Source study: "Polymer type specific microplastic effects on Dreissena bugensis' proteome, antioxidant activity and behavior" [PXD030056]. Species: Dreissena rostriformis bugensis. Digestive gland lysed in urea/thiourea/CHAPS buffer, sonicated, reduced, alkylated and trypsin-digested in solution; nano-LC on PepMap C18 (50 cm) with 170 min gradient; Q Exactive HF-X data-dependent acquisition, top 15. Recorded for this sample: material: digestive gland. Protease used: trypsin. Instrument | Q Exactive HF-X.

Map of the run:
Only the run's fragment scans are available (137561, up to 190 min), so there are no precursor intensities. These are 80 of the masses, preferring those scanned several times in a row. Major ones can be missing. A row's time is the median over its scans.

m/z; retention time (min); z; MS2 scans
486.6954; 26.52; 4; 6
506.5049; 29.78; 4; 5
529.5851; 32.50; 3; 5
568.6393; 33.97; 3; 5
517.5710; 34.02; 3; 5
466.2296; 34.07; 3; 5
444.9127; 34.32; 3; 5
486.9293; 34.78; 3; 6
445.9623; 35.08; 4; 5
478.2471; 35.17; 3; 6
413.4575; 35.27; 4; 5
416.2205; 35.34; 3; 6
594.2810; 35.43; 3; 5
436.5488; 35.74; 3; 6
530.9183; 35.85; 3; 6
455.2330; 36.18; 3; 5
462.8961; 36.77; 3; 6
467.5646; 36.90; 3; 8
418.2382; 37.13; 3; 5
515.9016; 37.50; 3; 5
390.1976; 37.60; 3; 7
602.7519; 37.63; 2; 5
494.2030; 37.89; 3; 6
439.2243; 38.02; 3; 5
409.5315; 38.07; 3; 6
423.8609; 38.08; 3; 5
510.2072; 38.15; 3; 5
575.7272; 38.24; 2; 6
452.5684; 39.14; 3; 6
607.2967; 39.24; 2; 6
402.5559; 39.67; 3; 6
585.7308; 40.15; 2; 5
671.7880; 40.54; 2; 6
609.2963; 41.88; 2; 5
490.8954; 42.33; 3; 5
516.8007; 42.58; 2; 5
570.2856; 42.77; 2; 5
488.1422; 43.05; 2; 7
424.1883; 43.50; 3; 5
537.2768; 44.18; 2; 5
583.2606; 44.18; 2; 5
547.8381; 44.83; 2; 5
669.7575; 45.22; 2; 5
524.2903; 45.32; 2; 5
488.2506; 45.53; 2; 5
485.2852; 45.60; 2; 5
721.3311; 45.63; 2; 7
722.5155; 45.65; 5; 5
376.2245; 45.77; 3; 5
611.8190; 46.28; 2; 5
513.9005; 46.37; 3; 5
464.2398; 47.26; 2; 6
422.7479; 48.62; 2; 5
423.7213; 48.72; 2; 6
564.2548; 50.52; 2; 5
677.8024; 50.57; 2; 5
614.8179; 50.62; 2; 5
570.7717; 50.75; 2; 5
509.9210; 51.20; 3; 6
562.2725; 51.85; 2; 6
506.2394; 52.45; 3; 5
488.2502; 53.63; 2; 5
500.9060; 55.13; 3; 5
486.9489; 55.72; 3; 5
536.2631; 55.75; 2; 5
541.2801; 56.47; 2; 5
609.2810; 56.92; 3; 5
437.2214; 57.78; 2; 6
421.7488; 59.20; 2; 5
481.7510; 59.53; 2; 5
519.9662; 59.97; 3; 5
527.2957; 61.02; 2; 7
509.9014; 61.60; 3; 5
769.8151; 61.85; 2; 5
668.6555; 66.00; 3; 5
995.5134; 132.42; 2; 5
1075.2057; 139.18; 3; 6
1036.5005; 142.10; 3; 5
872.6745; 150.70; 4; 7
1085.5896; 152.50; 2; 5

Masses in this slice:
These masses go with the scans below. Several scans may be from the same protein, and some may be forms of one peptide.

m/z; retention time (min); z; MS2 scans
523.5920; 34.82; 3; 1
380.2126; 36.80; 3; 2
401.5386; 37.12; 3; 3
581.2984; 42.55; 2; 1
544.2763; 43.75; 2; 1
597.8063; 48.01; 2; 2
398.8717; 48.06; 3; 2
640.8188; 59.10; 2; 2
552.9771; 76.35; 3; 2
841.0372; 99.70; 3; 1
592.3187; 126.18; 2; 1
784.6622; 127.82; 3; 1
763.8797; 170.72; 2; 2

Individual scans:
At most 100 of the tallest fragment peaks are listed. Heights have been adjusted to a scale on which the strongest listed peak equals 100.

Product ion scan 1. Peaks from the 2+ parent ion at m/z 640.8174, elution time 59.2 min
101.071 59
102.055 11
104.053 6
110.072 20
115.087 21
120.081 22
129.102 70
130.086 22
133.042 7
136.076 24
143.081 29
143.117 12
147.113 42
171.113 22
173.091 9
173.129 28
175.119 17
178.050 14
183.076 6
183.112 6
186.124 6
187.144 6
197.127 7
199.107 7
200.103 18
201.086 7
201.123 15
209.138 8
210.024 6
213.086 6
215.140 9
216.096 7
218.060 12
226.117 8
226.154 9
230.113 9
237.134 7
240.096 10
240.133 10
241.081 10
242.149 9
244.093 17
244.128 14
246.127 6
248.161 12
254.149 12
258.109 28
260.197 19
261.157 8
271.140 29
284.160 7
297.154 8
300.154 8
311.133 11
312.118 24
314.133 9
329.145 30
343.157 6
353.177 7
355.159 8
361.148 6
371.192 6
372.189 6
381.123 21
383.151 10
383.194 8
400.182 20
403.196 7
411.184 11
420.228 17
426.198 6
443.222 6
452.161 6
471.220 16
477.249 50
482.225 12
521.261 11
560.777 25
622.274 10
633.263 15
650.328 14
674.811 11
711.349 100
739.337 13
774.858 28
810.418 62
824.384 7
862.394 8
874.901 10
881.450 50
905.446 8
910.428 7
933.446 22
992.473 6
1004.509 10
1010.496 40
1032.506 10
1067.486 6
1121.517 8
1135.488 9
Peak labels:
147.113,y1 +K
260.197,y2 +I
420.228,y3 +C(+57.02)
477.249,y4 +G
711.349,y6 +AY
810.418,y7 +V
881.450,y8 +A
1010.496,y9 +E
143.081,b2 +AA
271.140,b3 +Q
400.182,b4 +E
471.220,b5 +A
129.102,y1-18
130.086,y1-17
560.777,y10-18^2+
115.087,a2
372.189,a4
443.222,a5
242.149,internal-AVA
300.154,internal-EAV
311.133,internal-AQE-18
329.145,internal-AQE
371.192,internal-EAVA
381.123,internal-YGC(+57.02)
452.161,internal-AYGC(+57.02)
101.071,immonium Q
102.055,immonium E
133.042,immonium C(cam)
136.076,immonium Y
Proposed sequence: AAQEAVAYGC(+57.02)IK
Probability: 0.99

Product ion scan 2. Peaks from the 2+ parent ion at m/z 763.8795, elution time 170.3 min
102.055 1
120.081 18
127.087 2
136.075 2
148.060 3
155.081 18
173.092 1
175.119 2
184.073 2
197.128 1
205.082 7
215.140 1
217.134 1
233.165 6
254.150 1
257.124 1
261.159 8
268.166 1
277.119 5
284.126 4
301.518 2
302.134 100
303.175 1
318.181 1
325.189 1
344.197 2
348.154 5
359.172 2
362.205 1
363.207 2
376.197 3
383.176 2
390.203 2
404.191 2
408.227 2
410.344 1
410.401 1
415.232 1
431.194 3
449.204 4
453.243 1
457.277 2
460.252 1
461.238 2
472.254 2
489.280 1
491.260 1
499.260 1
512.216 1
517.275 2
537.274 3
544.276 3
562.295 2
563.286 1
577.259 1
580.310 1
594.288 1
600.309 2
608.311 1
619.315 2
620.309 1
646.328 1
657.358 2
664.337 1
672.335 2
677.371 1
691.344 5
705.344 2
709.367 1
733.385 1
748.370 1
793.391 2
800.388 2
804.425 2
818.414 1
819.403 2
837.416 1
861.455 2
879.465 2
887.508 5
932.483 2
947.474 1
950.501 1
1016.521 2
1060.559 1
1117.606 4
Peak labels:
175.119,y1 +R
390.203,y3 +NT
537.274,y4 +F
594.288,y5 +G
691.344,y6 +P
748.370,y7 +G
155.081,b2 +GP
359.172,b4 +GF
577.259,y5-17
127.087,a2
120.081,immonium F
136.075,immonium Y
Proposed sequence: GPGFYTRGPGFNTR
Probability: 0.85

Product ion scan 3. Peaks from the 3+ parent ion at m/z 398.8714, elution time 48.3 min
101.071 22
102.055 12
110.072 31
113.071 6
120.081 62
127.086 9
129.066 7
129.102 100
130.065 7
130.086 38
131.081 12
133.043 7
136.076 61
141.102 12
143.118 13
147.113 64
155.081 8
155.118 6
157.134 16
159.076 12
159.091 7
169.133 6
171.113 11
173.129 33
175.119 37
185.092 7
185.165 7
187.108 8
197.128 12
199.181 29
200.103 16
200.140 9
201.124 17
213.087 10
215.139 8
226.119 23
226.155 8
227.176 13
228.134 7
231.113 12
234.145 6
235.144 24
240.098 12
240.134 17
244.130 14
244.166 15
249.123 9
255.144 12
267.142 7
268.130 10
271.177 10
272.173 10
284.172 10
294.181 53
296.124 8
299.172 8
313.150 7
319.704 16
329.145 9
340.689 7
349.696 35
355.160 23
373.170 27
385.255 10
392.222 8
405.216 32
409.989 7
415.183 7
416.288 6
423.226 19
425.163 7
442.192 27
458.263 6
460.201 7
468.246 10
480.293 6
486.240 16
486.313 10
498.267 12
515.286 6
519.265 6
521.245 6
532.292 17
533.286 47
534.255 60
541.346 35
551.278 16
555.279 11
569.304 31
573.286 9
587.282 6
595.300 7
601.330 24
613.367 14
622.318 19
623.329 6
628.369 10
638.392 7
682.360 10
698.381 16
Peak labels:
147.113,y1 +K
294.181,y2 +F
423.226,y3 +E
551.278,y4 +Q
622.318,y5 +A
244.130,b2 +DK
373.170,b3 +E
573.286,b5 +LS
129.102,y1-18
130.086,y1-17
405.216,y3-18
534.255,y4-17
267.142,y4-18^2+
226.119,b2-18
355.160,b3-18
468.246,b4-18
555.279,b5-18
329.145,internal-AQE
458.263,internal-KELS
101.071,immonium Q
102.055,immonium E
120.081,immonium F
Proposed sequence: DKELSAQEFK
Probability: 0.98

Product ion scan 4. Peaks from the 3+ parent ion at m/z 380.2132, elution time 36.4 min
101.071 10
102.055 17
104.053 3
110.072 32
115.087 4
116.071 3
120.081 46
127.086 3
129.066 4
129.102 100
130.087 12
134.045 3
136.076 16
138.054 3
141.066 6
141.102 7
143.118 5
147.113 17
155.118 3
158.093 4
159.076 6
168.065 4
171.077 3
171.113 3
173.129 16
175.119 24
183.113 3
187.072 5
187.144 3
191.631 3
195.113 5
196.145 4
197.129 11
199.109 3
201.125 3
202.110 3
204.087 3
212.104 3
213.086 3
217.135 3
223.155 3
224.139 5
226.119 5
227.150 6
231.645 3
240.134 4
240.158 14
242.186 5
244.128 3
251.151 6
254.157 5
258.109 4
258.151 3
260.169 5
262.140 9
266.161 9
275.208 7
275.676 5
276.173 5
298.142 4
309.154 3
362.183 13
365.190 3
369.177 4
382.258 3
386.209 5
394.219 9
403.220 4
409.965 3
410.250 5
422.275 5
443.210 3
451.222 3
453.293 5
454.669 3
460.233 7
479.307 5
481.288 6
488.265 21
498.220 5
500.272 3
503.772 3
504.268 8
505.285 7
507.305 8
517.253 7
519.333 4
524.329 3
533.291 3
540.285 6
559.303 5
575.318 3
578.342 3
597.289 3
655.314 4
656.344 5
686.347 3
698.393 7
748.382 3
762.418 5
Peak labels: no assignments
Proposed sequence: unidentified

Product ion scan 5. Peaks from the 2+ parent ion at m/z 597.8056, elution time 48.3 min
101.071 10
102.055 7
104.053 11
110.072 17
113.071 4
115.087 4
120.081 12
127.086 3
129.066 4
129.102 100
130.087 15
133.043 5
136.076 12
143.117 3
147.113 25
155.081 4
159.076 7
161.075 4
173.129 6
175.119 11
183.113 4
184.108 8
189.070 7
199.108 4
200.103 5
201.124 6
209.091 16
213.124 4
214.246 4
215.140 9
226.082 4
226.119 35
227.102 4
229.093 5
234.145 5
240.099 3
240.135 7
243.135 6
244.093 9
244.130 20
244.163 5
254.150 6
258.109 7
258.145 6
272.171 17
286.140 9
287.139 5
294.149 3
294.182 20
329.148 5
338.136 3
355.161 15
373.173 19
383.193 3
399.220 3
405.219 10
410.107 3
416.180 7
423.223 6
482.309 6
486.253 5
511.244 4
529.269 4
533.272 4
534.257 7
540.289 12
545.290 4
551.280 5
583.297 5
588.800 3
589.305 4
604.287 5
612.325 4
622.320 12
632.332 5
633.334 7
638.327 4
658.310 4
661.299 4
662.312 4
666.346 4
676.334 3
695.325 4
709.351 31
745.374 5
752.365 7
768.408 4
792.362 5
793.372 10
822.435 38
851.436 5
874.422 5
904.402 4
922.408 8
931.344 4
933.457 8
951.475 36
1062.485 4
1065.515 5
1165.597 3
The same neutral mass as scan 3, at another charge and at about the same time. Recurring here: that scan's b2, b3, y1, y2, y3, y4 and y5.
Peak labels:
147.113,y1 +K
294.182,y2 +F
423.223,y3 +E
551.280,y4 +Q
622.320,y5 +A
709.351,y6 +S
822.435,y7 +L
951.475,y8 +E
540.289,y9^2+ +K
244.130,b2 +DK
373.173,b3 +E
486.253,b4 +L
129.102,y1-18
130.087,y1-17
405.219,y3-18
533.272,y4-18
534.257,y4-17
933.457,y8-18
226.119,b2-18
227.102,b2-17
355.161,b3-18
588.800,p-18^2+
329.148,internal-AQE
416.180,internal-SAQE
101.071,immonium Q
102.055,immonium E
120.081,immonium F
589.305,p-18^2+ 13C
Proposed sequence: DKELSAQEFK
Probability: 0.99

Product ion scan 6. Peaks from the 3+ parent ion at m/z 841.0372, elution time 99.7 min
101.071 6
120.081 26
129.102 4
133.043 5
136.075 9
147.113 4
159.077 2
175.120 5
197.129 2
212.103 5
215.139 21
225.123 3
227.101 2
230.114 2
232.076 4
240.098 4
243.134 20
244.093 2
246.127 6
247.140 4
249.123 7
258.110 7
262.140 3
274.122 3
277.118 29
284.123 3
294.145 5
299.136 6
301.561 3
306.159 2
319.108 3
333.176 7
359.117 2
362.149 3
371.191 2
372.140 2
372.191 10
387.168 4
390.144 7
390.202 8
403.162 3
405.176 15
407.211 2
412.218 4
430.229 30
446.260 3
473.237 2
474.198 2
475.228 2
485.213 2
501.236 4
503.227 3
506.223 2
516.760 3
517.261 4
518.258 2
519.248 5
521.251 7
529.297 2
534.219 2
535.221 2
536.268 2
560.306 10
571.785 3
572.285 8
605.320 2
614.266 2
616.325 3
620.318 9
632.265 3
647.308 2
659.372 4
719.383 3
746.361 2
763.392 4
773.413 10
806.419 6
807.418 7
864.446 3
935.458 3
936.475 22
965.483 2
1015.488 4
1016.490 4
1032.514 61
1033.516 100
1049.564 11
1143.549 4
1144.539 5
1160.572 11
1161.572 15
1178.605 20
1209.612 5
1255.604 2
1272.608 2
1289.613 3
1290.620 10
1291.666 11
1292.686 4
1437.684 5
Peak labels: no assignments
Proposed sequence: not identified
Seems to contain ions of: EIFEQPESVVNTMR, charge 2, m/z 839.91; its peaks: y1 175.120, b2 243.134, y2 306.159, b3 390.202, b4 519.248, y4 521.251, y5 620.318, y6 719.383, y7 806.419, y8 935.458, y9 1032.514, y10 1160.572, b11 1272.608, y11 1289.613

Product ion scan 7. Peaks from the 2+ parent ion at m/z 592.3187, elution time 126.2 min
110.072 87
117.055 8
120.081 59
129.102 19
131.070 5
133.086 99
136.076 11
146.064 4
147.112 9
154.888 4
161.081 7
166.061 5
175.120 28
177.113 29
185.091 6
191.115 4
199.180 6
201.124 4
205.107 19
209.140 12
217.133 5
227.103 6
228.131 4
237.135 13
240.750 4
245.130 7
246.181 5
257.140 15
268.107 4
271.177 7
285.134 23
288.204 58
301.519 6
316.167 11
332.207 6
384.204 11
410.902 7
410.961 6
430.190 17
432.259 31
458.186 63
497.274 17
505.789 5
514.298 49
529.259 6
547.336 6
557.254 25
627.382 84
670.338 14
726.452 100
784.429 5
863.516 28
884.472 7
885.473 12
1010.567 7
Peak labels:
175.120,y1 +R
288.204,y2 +I
514.298,y4 +PE
627.382,y5 +L
726.452,y6 +V
863.516,y7 +H
432.259,y7^2+
505.789,y8^2+ +F
458.186,b3 +(+42.01)-MFH
557.254,b4 +V
670.338,b5 +L
271.177,y2-17
497.274,y4-17
146.064,a1
430.190,a3
529.259,a4
209.140,internal-HV-28
227.103,internal-PE
237.135,internal-HV
257.140,internal-FH-28
285.134,internal-FH
384.204,internal-FHV
110.072,immonium H
120.081,immonium F
Proposed sequence: (+42.01)-MFHVLPEIR
Probability: 0.99

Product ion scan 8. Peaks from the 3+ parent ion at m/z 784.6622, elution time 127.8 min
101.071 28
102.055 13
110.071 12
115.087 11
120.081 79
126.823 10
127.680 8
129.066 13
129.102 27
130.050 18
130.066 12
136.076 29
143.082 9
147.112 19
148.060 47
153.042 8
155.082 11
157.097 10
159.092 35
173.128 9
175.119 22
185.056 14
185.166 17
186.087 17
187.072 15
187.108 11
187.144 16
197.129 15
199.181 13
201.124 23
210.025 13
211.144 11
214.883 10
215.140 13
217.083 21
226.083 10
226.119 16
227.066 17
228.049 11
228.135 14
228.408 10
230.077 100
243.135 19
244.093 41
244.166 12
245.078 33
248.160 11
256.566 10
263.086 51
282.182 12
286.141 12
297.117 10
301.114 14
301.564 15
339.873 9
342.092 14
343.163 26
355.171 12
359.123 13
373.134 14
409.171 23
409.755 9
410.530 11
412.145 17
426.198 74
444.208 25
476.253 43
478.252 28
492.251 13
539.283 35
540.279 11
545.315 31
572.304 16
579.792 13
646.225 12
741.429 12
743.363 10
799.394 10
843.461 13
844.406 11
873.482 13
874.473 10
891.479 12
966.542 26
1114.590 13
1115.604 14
Peak labels: no assignments
Proposed sequence: none found

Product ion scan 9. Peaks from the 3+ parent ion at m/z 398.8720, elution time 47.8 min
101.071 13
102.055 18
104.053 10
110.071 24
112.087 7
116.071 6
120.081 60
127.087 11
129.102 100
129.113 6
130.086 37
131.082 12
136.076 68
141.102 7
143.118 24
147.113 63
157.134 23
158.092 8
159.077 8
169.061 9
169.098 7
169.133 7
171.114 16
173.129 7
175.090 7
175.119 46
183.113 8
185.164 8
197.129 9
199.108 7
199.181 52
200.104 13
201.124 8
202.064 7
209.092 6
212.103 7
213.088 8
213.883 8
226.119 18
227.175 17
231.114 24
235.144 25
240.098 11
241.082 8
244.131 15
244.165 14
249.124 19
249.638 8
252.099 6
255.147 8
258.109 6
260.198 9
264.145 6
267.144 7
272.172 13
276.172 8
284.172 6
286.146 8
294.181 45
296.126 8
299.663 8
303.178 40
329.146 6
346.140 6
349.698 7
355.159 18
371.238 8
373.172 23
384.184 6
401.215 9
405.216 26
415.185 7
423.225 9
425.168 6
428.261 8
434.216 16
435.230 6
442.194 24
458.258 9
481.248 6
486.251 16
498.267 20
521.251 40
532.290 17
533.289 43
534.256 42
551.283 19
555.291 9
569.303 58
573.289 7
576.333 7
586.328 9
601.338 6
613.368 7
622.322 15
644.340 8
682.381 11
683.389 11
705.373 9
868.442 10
Same precursor as scan 3 and at about the same time. The peaks in common include scan 3's b2, b3, b5, y1, y2, y3, y4 and y5.
Peak labels:
147.113,y1 +K
294.181,y2 +F
423.225,y3 +E
551.283,y4 +Q
622.322,y5 +A
244.131,b2 +DK
373.172,b3 +E
573.289,b5 +LS
129.102,y1-18
130.086,y1-17
276.172,y2-18
405.216,y3-18
534.256,y4-17
226.119,b2-18
355.159,b3-18
329.146,internal-AQE
458.258,internal-KELS
101.071,immonium Q
102.055,immonium E
120.081,immonium F
Proposed sequence: DKELSAQEFK
Probability: 0.99

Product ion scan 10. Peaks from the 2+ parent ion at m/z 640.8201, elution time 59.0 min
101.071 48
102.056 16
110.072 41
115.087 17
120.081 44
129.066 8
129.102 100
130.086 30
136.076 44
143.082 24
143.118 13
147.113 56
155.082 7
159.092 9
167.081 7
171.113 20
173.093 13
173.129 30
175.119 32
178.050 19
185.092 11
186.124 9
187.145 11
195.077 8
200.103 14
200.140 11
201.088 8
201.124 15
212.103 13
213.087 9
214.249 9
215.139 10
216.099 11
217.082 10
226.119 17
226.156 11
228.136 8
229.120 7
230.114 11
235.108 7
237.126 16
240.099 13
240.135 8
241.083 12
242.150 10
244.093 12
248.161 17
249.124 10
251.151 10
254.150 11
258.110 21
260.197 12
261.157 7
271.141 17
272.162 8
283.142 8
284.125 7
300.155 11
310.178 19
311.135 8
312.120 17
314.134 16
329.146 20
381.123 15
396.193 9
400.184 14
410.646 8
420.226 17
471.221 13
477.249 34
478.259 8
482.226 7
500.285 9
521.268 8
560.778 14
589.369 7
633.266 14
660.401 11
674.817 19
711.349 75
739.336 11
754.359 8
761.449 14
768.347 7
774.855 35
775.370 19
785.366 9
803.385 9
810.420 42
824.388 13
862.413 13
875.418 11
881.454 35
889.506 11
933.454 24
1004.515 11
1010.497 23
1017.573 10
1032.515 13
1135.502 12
Same precursor as scan 1 and at about the same time. Recurring here: that scan's y1, y2, y3, y4, y6, y7, y8 and y9.
Peak labels:
147.113,y1 +K
260.197,y2 +I
420.226,y3 +C(+57.02)
477.249,y4 +G
711.349,y6 +AY
810.420,y7 +V
881.454,y8 +A
1010.497,y9 +E
143.082,b2 +AA
271.141,b3 +Q
400.184,b4 +E
471.221,b5 +A
129.102,y1-18
130.086,y1-17
560.778,y10-18^2+
115.087,a2
242.150,internal-AVA
300.155,internal-EAV
311.135,internal-AQE-18
329.146,internal-AQE
381.123,internal-YGC(+57.02)
101.071,immonium Q
102.056,immonium E
136.076,immonium Y
Proposed sequence: AAQEAVAYGC(+57.02)IK
Probability: 0.99

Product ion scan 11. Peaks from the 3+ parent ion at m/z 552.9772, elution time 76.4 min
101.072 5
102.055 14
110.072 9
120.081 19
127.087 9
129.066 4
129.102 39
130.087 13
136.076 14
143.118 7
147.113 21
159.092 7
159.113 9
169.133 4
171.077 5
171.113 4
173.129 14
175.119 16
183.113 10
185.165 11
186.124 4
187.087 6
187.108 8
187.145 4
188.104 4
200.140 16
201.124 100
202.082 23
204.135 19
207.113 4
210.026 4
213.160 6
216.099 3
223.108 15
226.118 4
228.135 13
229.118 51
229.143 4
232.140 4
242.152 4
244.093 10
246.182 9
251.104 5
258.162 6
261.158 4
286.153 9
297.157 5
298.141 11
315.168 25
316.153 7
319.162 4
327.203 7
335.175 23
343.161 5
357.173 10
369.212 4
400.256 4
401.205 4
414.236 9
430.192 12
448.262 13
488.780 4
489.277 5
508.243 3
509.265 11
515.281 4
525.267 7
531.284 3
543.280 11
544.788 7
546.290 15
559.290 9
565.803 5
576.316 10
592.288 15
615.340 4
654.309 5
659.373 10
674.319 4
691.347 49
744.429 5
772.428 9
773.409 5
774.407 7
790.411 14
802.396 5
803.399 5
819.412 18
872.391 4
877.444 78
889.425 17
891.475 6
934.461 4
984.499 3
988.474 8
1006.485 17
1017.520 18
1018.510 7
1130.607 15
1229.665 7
Peak labels:
147.113,y1 +K
246.182,y2 +V
546.290,y5 +GNE
659.373,y6 +I
774.407,y7 +D
889.425,y8 +D
1017.520,y9 +K
509.265,y9^2+
1130.607,y10 +I
565.803,y10^2+
1229.665,y11 +V
615.340,y11^2+
772.428,y14^2+ +SNI
515.281,y14^3+
201.124,b2 +IS
315.168,b3 +N
129.102,y1-18
130.087,y1-17
872.391,y8-17
183.113,b2-18
297.157,b3-18
298.141,b3-17
576.316,b11-17^2+
173.129,a2
327.203,internal-NIV
343.161,internal-NEV
414.236,internal-SNIV
102.055,immonium E
Proposed sequence: ISNIVIKDDIGNEVK
Probability: 0.99

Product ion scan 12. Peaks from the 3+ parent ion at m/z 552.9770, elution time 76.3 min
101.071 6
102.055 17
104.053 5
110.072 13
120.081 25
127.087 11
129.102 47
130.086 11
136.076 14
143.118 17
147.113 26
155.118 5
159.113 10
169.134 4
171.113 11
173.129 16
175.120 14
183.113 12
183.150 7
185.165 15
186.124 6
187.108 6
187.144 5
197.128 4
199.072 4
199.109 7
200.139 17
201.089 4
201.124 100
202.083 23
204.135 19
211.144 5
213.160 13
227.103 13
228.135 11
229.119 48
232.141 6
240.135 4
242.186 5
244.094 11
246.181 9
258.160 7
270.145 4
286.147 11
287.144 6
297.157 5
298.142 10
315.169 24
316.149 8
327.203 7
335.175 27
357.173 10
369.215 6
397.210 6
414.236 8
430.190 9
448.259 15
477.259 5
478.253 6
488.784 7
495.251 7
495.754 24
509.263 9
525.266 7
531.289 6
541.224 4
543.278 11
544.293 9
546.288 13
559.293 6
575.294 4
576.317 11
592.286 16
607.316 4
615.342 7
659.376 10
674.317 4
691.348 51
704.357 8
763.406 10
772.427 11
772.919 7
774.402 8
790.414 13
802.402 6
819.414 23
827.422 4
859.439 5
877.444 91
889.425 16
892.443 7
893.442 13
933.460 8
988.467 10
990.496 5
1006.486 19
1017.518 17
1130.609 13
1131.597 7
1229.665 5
The same precursor as scan 11 and at about the same time. Recurring here: scan 11's y7, y8, y9, y9^2+, y10, y11, y11^2+ and y14^2+.
Peak labels:
147.113,y1 +K
246.181,y2 +V
546.288,y5 +GNE
659.376,y6 +I
774.402,y7 +D
889.425,y8 +D
1017.518,y9 +K
509.263,y9^2+
1130.609,y10 +I
1229.665,y11 +V
615.342,y11^2+
448.259,y12^3+ +I
772.427,y14^2+ +SN
201.124,b2 +IS
315.169,b3 +N
129.102,y1-18
130.086,y1-17
763.406,y14-18^2+
183.113,b2-18
297.157,b3-18
298.142,b3-17
576.317,b11-17^2+
173.129,a2
327.203,internal-NIV
414.236,internal-SNIV
102.055,immonium E
Proposed sequence: ISNIVIKDDIGNEVK
Probability: 0.99

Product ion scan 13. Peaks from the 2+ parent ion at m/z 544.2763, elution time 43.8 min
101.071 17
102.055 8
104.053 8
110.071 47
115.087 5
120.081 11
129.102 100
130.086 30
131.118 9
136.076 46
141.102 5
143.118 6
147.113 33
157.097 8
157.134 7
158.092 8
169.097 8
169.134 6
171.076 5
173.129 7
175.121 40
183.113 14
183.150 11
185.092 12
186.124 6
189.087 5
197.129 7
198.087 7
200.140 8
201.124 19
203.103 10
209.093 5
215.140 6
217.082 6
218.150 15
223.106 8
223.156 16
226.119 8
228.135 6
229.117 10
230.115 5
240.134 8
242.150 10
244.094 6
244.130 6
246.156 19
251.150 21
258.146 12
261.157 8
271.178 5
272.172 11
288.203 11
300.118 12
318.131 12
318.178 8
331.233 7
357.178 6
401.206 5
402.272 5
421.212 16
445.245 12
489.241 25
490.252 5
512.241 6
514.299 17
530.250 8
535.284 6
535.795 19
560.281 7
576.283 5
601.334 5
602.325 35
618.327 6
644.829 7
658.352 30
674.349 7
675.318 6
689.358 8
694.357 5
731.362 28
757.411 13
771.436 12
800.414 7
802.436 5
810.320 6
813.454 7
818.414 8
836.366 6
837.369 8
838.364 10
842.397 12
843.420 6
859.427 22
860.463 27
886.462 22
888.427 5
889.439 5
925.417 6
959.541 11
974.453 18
Peak labels:
175.121,y1 +R
246.156,y2 +A
489.241,y4 +NE
602.325,y5 +L
731.362,y6 +E
859.427,y7 +Q
974.453,y8 +D
229.117,b2 +LD
357.178,b3 +Q
842.397,b7
158.092,y1-17
421.212,y7-18^2+
201.124,a2
101.071,immonium Q
102.055,immonium E
Proposed sequence: LDQELNEAR
Probability: 0.90
Further peaks fit a co-eluting peptide: KVESELAIAK, charge 2, m/z 544.32; its peaks: y1 147.113, y2 218.150, y3 331.233, y4 402.272, b7 757.411, y9 959.541

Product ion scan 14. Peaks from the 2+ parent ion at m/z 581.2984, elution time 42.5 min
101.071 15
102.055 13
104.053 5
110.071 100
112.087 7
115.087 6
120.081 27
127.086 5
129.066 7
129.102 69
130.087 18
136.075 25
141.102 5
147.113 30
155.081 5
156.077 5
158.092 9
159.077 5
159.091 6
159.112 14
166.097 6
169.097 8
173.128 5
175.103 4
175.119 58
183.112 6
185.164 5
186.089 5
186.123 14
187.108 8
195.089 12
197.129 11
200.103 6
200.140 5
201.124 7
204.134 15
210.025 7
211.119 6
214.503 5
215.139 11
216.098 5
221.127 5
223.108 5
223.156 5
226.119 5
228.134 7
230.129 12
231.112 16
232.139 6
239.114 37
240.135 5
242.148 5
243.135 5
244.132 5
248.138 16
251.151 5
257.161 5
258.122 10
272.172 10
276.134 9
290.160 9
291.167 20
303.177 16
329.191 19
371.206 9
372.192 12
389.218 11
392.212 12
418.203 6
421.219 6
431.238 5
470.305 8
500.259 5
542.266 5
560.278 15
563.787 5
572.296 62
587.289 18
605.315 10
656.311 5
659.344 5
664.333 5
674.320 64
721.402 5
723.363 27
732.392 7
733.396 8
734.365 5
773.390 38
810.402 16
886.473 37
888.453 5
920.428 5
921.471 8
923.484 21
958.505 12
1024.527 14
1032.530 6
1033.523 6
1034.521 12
Peak labels:
147.113,y1 +K
204.134,y2 +G
291.167,y3 +S
392.212,y4 +T
723.363,y7 +PSF
810.402,y8 +S
923.484,y9 +L
1024.527,y10 +T
239.114,b2 +HT
129.102,y1-18
130.087,y1-17
186.123,y2-18
187.108,y2-17
421.219,b4-18
211.119,a2
572.296,p-18^2+
110.071,immonium H
120.081,immonium F
Proposed sequence: HTLSPSFTSGK
Probability: 0.99

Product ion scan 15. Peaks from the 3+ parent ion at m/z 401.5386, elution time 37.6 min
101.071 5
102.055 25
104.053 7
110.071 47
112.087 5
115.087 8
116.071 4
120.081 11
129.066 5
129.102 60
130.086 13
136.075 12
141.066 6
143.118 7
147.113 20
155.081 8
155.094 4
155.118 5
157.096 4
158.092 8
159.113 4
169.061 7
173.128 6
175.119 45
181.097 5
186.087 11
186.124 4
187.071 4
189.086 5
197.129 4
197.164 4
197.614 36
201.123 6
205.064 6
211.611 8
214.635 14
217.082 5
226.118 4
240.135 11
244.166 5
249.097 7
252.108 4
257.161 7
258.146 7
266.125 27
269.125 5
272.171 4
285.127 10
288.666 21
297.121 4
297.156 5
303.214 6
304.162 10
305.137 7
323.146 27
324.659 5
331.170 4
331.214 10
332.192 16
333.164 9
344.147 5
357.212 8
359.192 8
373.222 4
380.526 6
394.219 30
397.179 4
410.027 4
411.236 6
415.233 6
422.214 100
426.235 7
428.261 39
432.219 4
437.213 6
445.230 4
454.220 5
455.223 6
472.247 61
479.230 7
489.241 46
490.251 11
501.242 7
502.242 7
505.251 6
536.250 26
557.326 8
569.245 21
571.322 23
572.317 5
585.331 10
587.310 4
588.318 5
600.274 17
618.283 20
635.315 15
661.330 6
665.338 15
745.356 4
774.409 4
Peak labels:
175.119,y1 +R
304.162,y2 +E
181.097,y3^2+ +G
432.219,y4 +A
588.318,y5 +R
217.082,b2 +TD
501.242,b5 +GRA
158.092,y1-17
189.086,a2
102.055,immonium E
112.087,immonium R-17
Proposed sequence: TDGRAGGRAGER
Probability: 0.80

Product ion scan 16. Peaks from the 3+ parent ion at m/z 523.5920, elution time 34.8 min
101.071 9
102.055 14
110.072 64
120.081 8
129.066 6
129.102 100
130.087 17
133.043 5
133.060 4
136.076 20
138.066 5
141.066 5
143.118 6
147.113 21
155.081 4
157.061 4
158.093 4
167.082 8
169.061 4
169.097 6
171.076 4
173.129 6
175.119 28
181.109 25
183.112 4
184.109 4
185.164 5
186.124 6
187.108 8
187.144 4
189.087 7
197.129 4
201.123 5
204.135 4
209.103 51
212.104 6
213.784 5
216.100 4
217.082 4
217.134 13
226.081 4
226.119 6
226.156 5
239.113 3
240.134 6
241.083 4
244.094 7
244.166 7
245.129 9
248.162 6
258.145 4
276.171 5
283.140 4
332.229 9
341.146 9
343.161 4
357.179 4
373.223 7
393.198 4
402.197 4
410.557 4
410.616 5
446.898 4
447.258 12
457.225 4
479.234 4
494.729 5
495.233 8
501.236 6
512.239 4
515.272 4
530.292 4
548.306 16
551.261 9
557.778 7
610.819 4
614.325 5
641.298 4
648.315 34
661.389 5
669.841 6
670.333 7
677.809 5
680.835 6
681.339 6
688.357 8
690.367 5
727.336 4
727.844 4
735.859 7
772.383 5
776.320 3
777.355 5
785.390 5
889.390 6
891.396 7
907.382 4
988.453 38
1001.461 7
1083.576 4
Peak labels:
175.119,y1 +R
551.261,y5
648.315,y6 +P
777.355,y7 +E
891.396,y8 +N
988.453,y9 +P
494.729,y9^2+
680.835,y12^2+ +PFK
209.103,b2 +HA
158.093,y1-17
239.113,y4-17^2+
181.109,a2
341.146,internal-PNE
343.161,internal-PGST
373.223,internal-PFK
102.055,immonium E
110.072,immonium H
120.081,immonium F
681.339,y12^2+ 13C
Proposed sequence: HAPFKPNEPGSTMR
Probability: 0.99

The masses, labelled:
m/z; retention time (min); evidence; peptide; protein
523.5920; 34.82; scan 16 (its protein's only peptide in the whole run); HAPFKPNEPGSTMR; Cilia- and flagella-associated protein 58 central coiled coil domain-containing protein (A0A9D4JQP8) (rests on one peptide)
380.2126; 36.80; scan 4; unknown; -
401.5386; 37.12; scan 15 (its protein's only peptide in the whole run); TDGRAGGRAGER (uncertain); Uncharacterized protein (A0A9D4G8G8), if the peptide is right (rests on one peptide)
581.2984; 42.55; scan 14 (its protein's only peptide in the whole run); HTLSPSFTSGK; Cytochrome P450 (A0A9D3Z861) (rests on one peptide)
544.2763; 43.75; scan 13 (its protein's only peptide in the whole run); LDQELNEAR; Early endosome antigen 1 (A0A9D4GF92) (rests on one peptide)
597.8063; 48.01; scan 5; DKELSAQEFK; arginine--tRNA ligase (A0A9D4QKG4)
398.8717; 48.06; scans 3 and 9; DKELSAQEFK; arginine--tRNA ligase (A0A9D4QKG4)
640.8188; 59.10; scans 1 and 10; AAQEAVAYGC(+57.02)IK; arginine--tRNA ligase (A0A9D4QKG4)
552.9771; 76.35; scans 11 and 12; ISNIVIKDDIGNEVK; GPI transamidase component PIG-S (A0A9D4F096)
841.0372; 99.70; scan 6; unknown; -
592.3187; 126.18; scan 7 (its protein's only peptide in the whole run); (+42.01)-MFHVLPEIR; Uncharacterized protein (A0A9D3YUJ4) (rests on one peptide)
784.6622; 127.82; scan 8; unknown; -
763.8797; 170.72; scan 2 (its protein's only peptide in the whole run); GPGFYTRGPGFNTR; Uncharacterized protein (A0A9D4M6Q6) (rests on one peptide)

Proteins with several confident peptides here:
- Scans 1, 3, 5, 9 and 10: 2 peptides of arginine--tRNA ligase (DPMN_108006, A0A9D4QKG4, Dreissena polymorpha). These scans cover residues 542-563 of its 719 residues.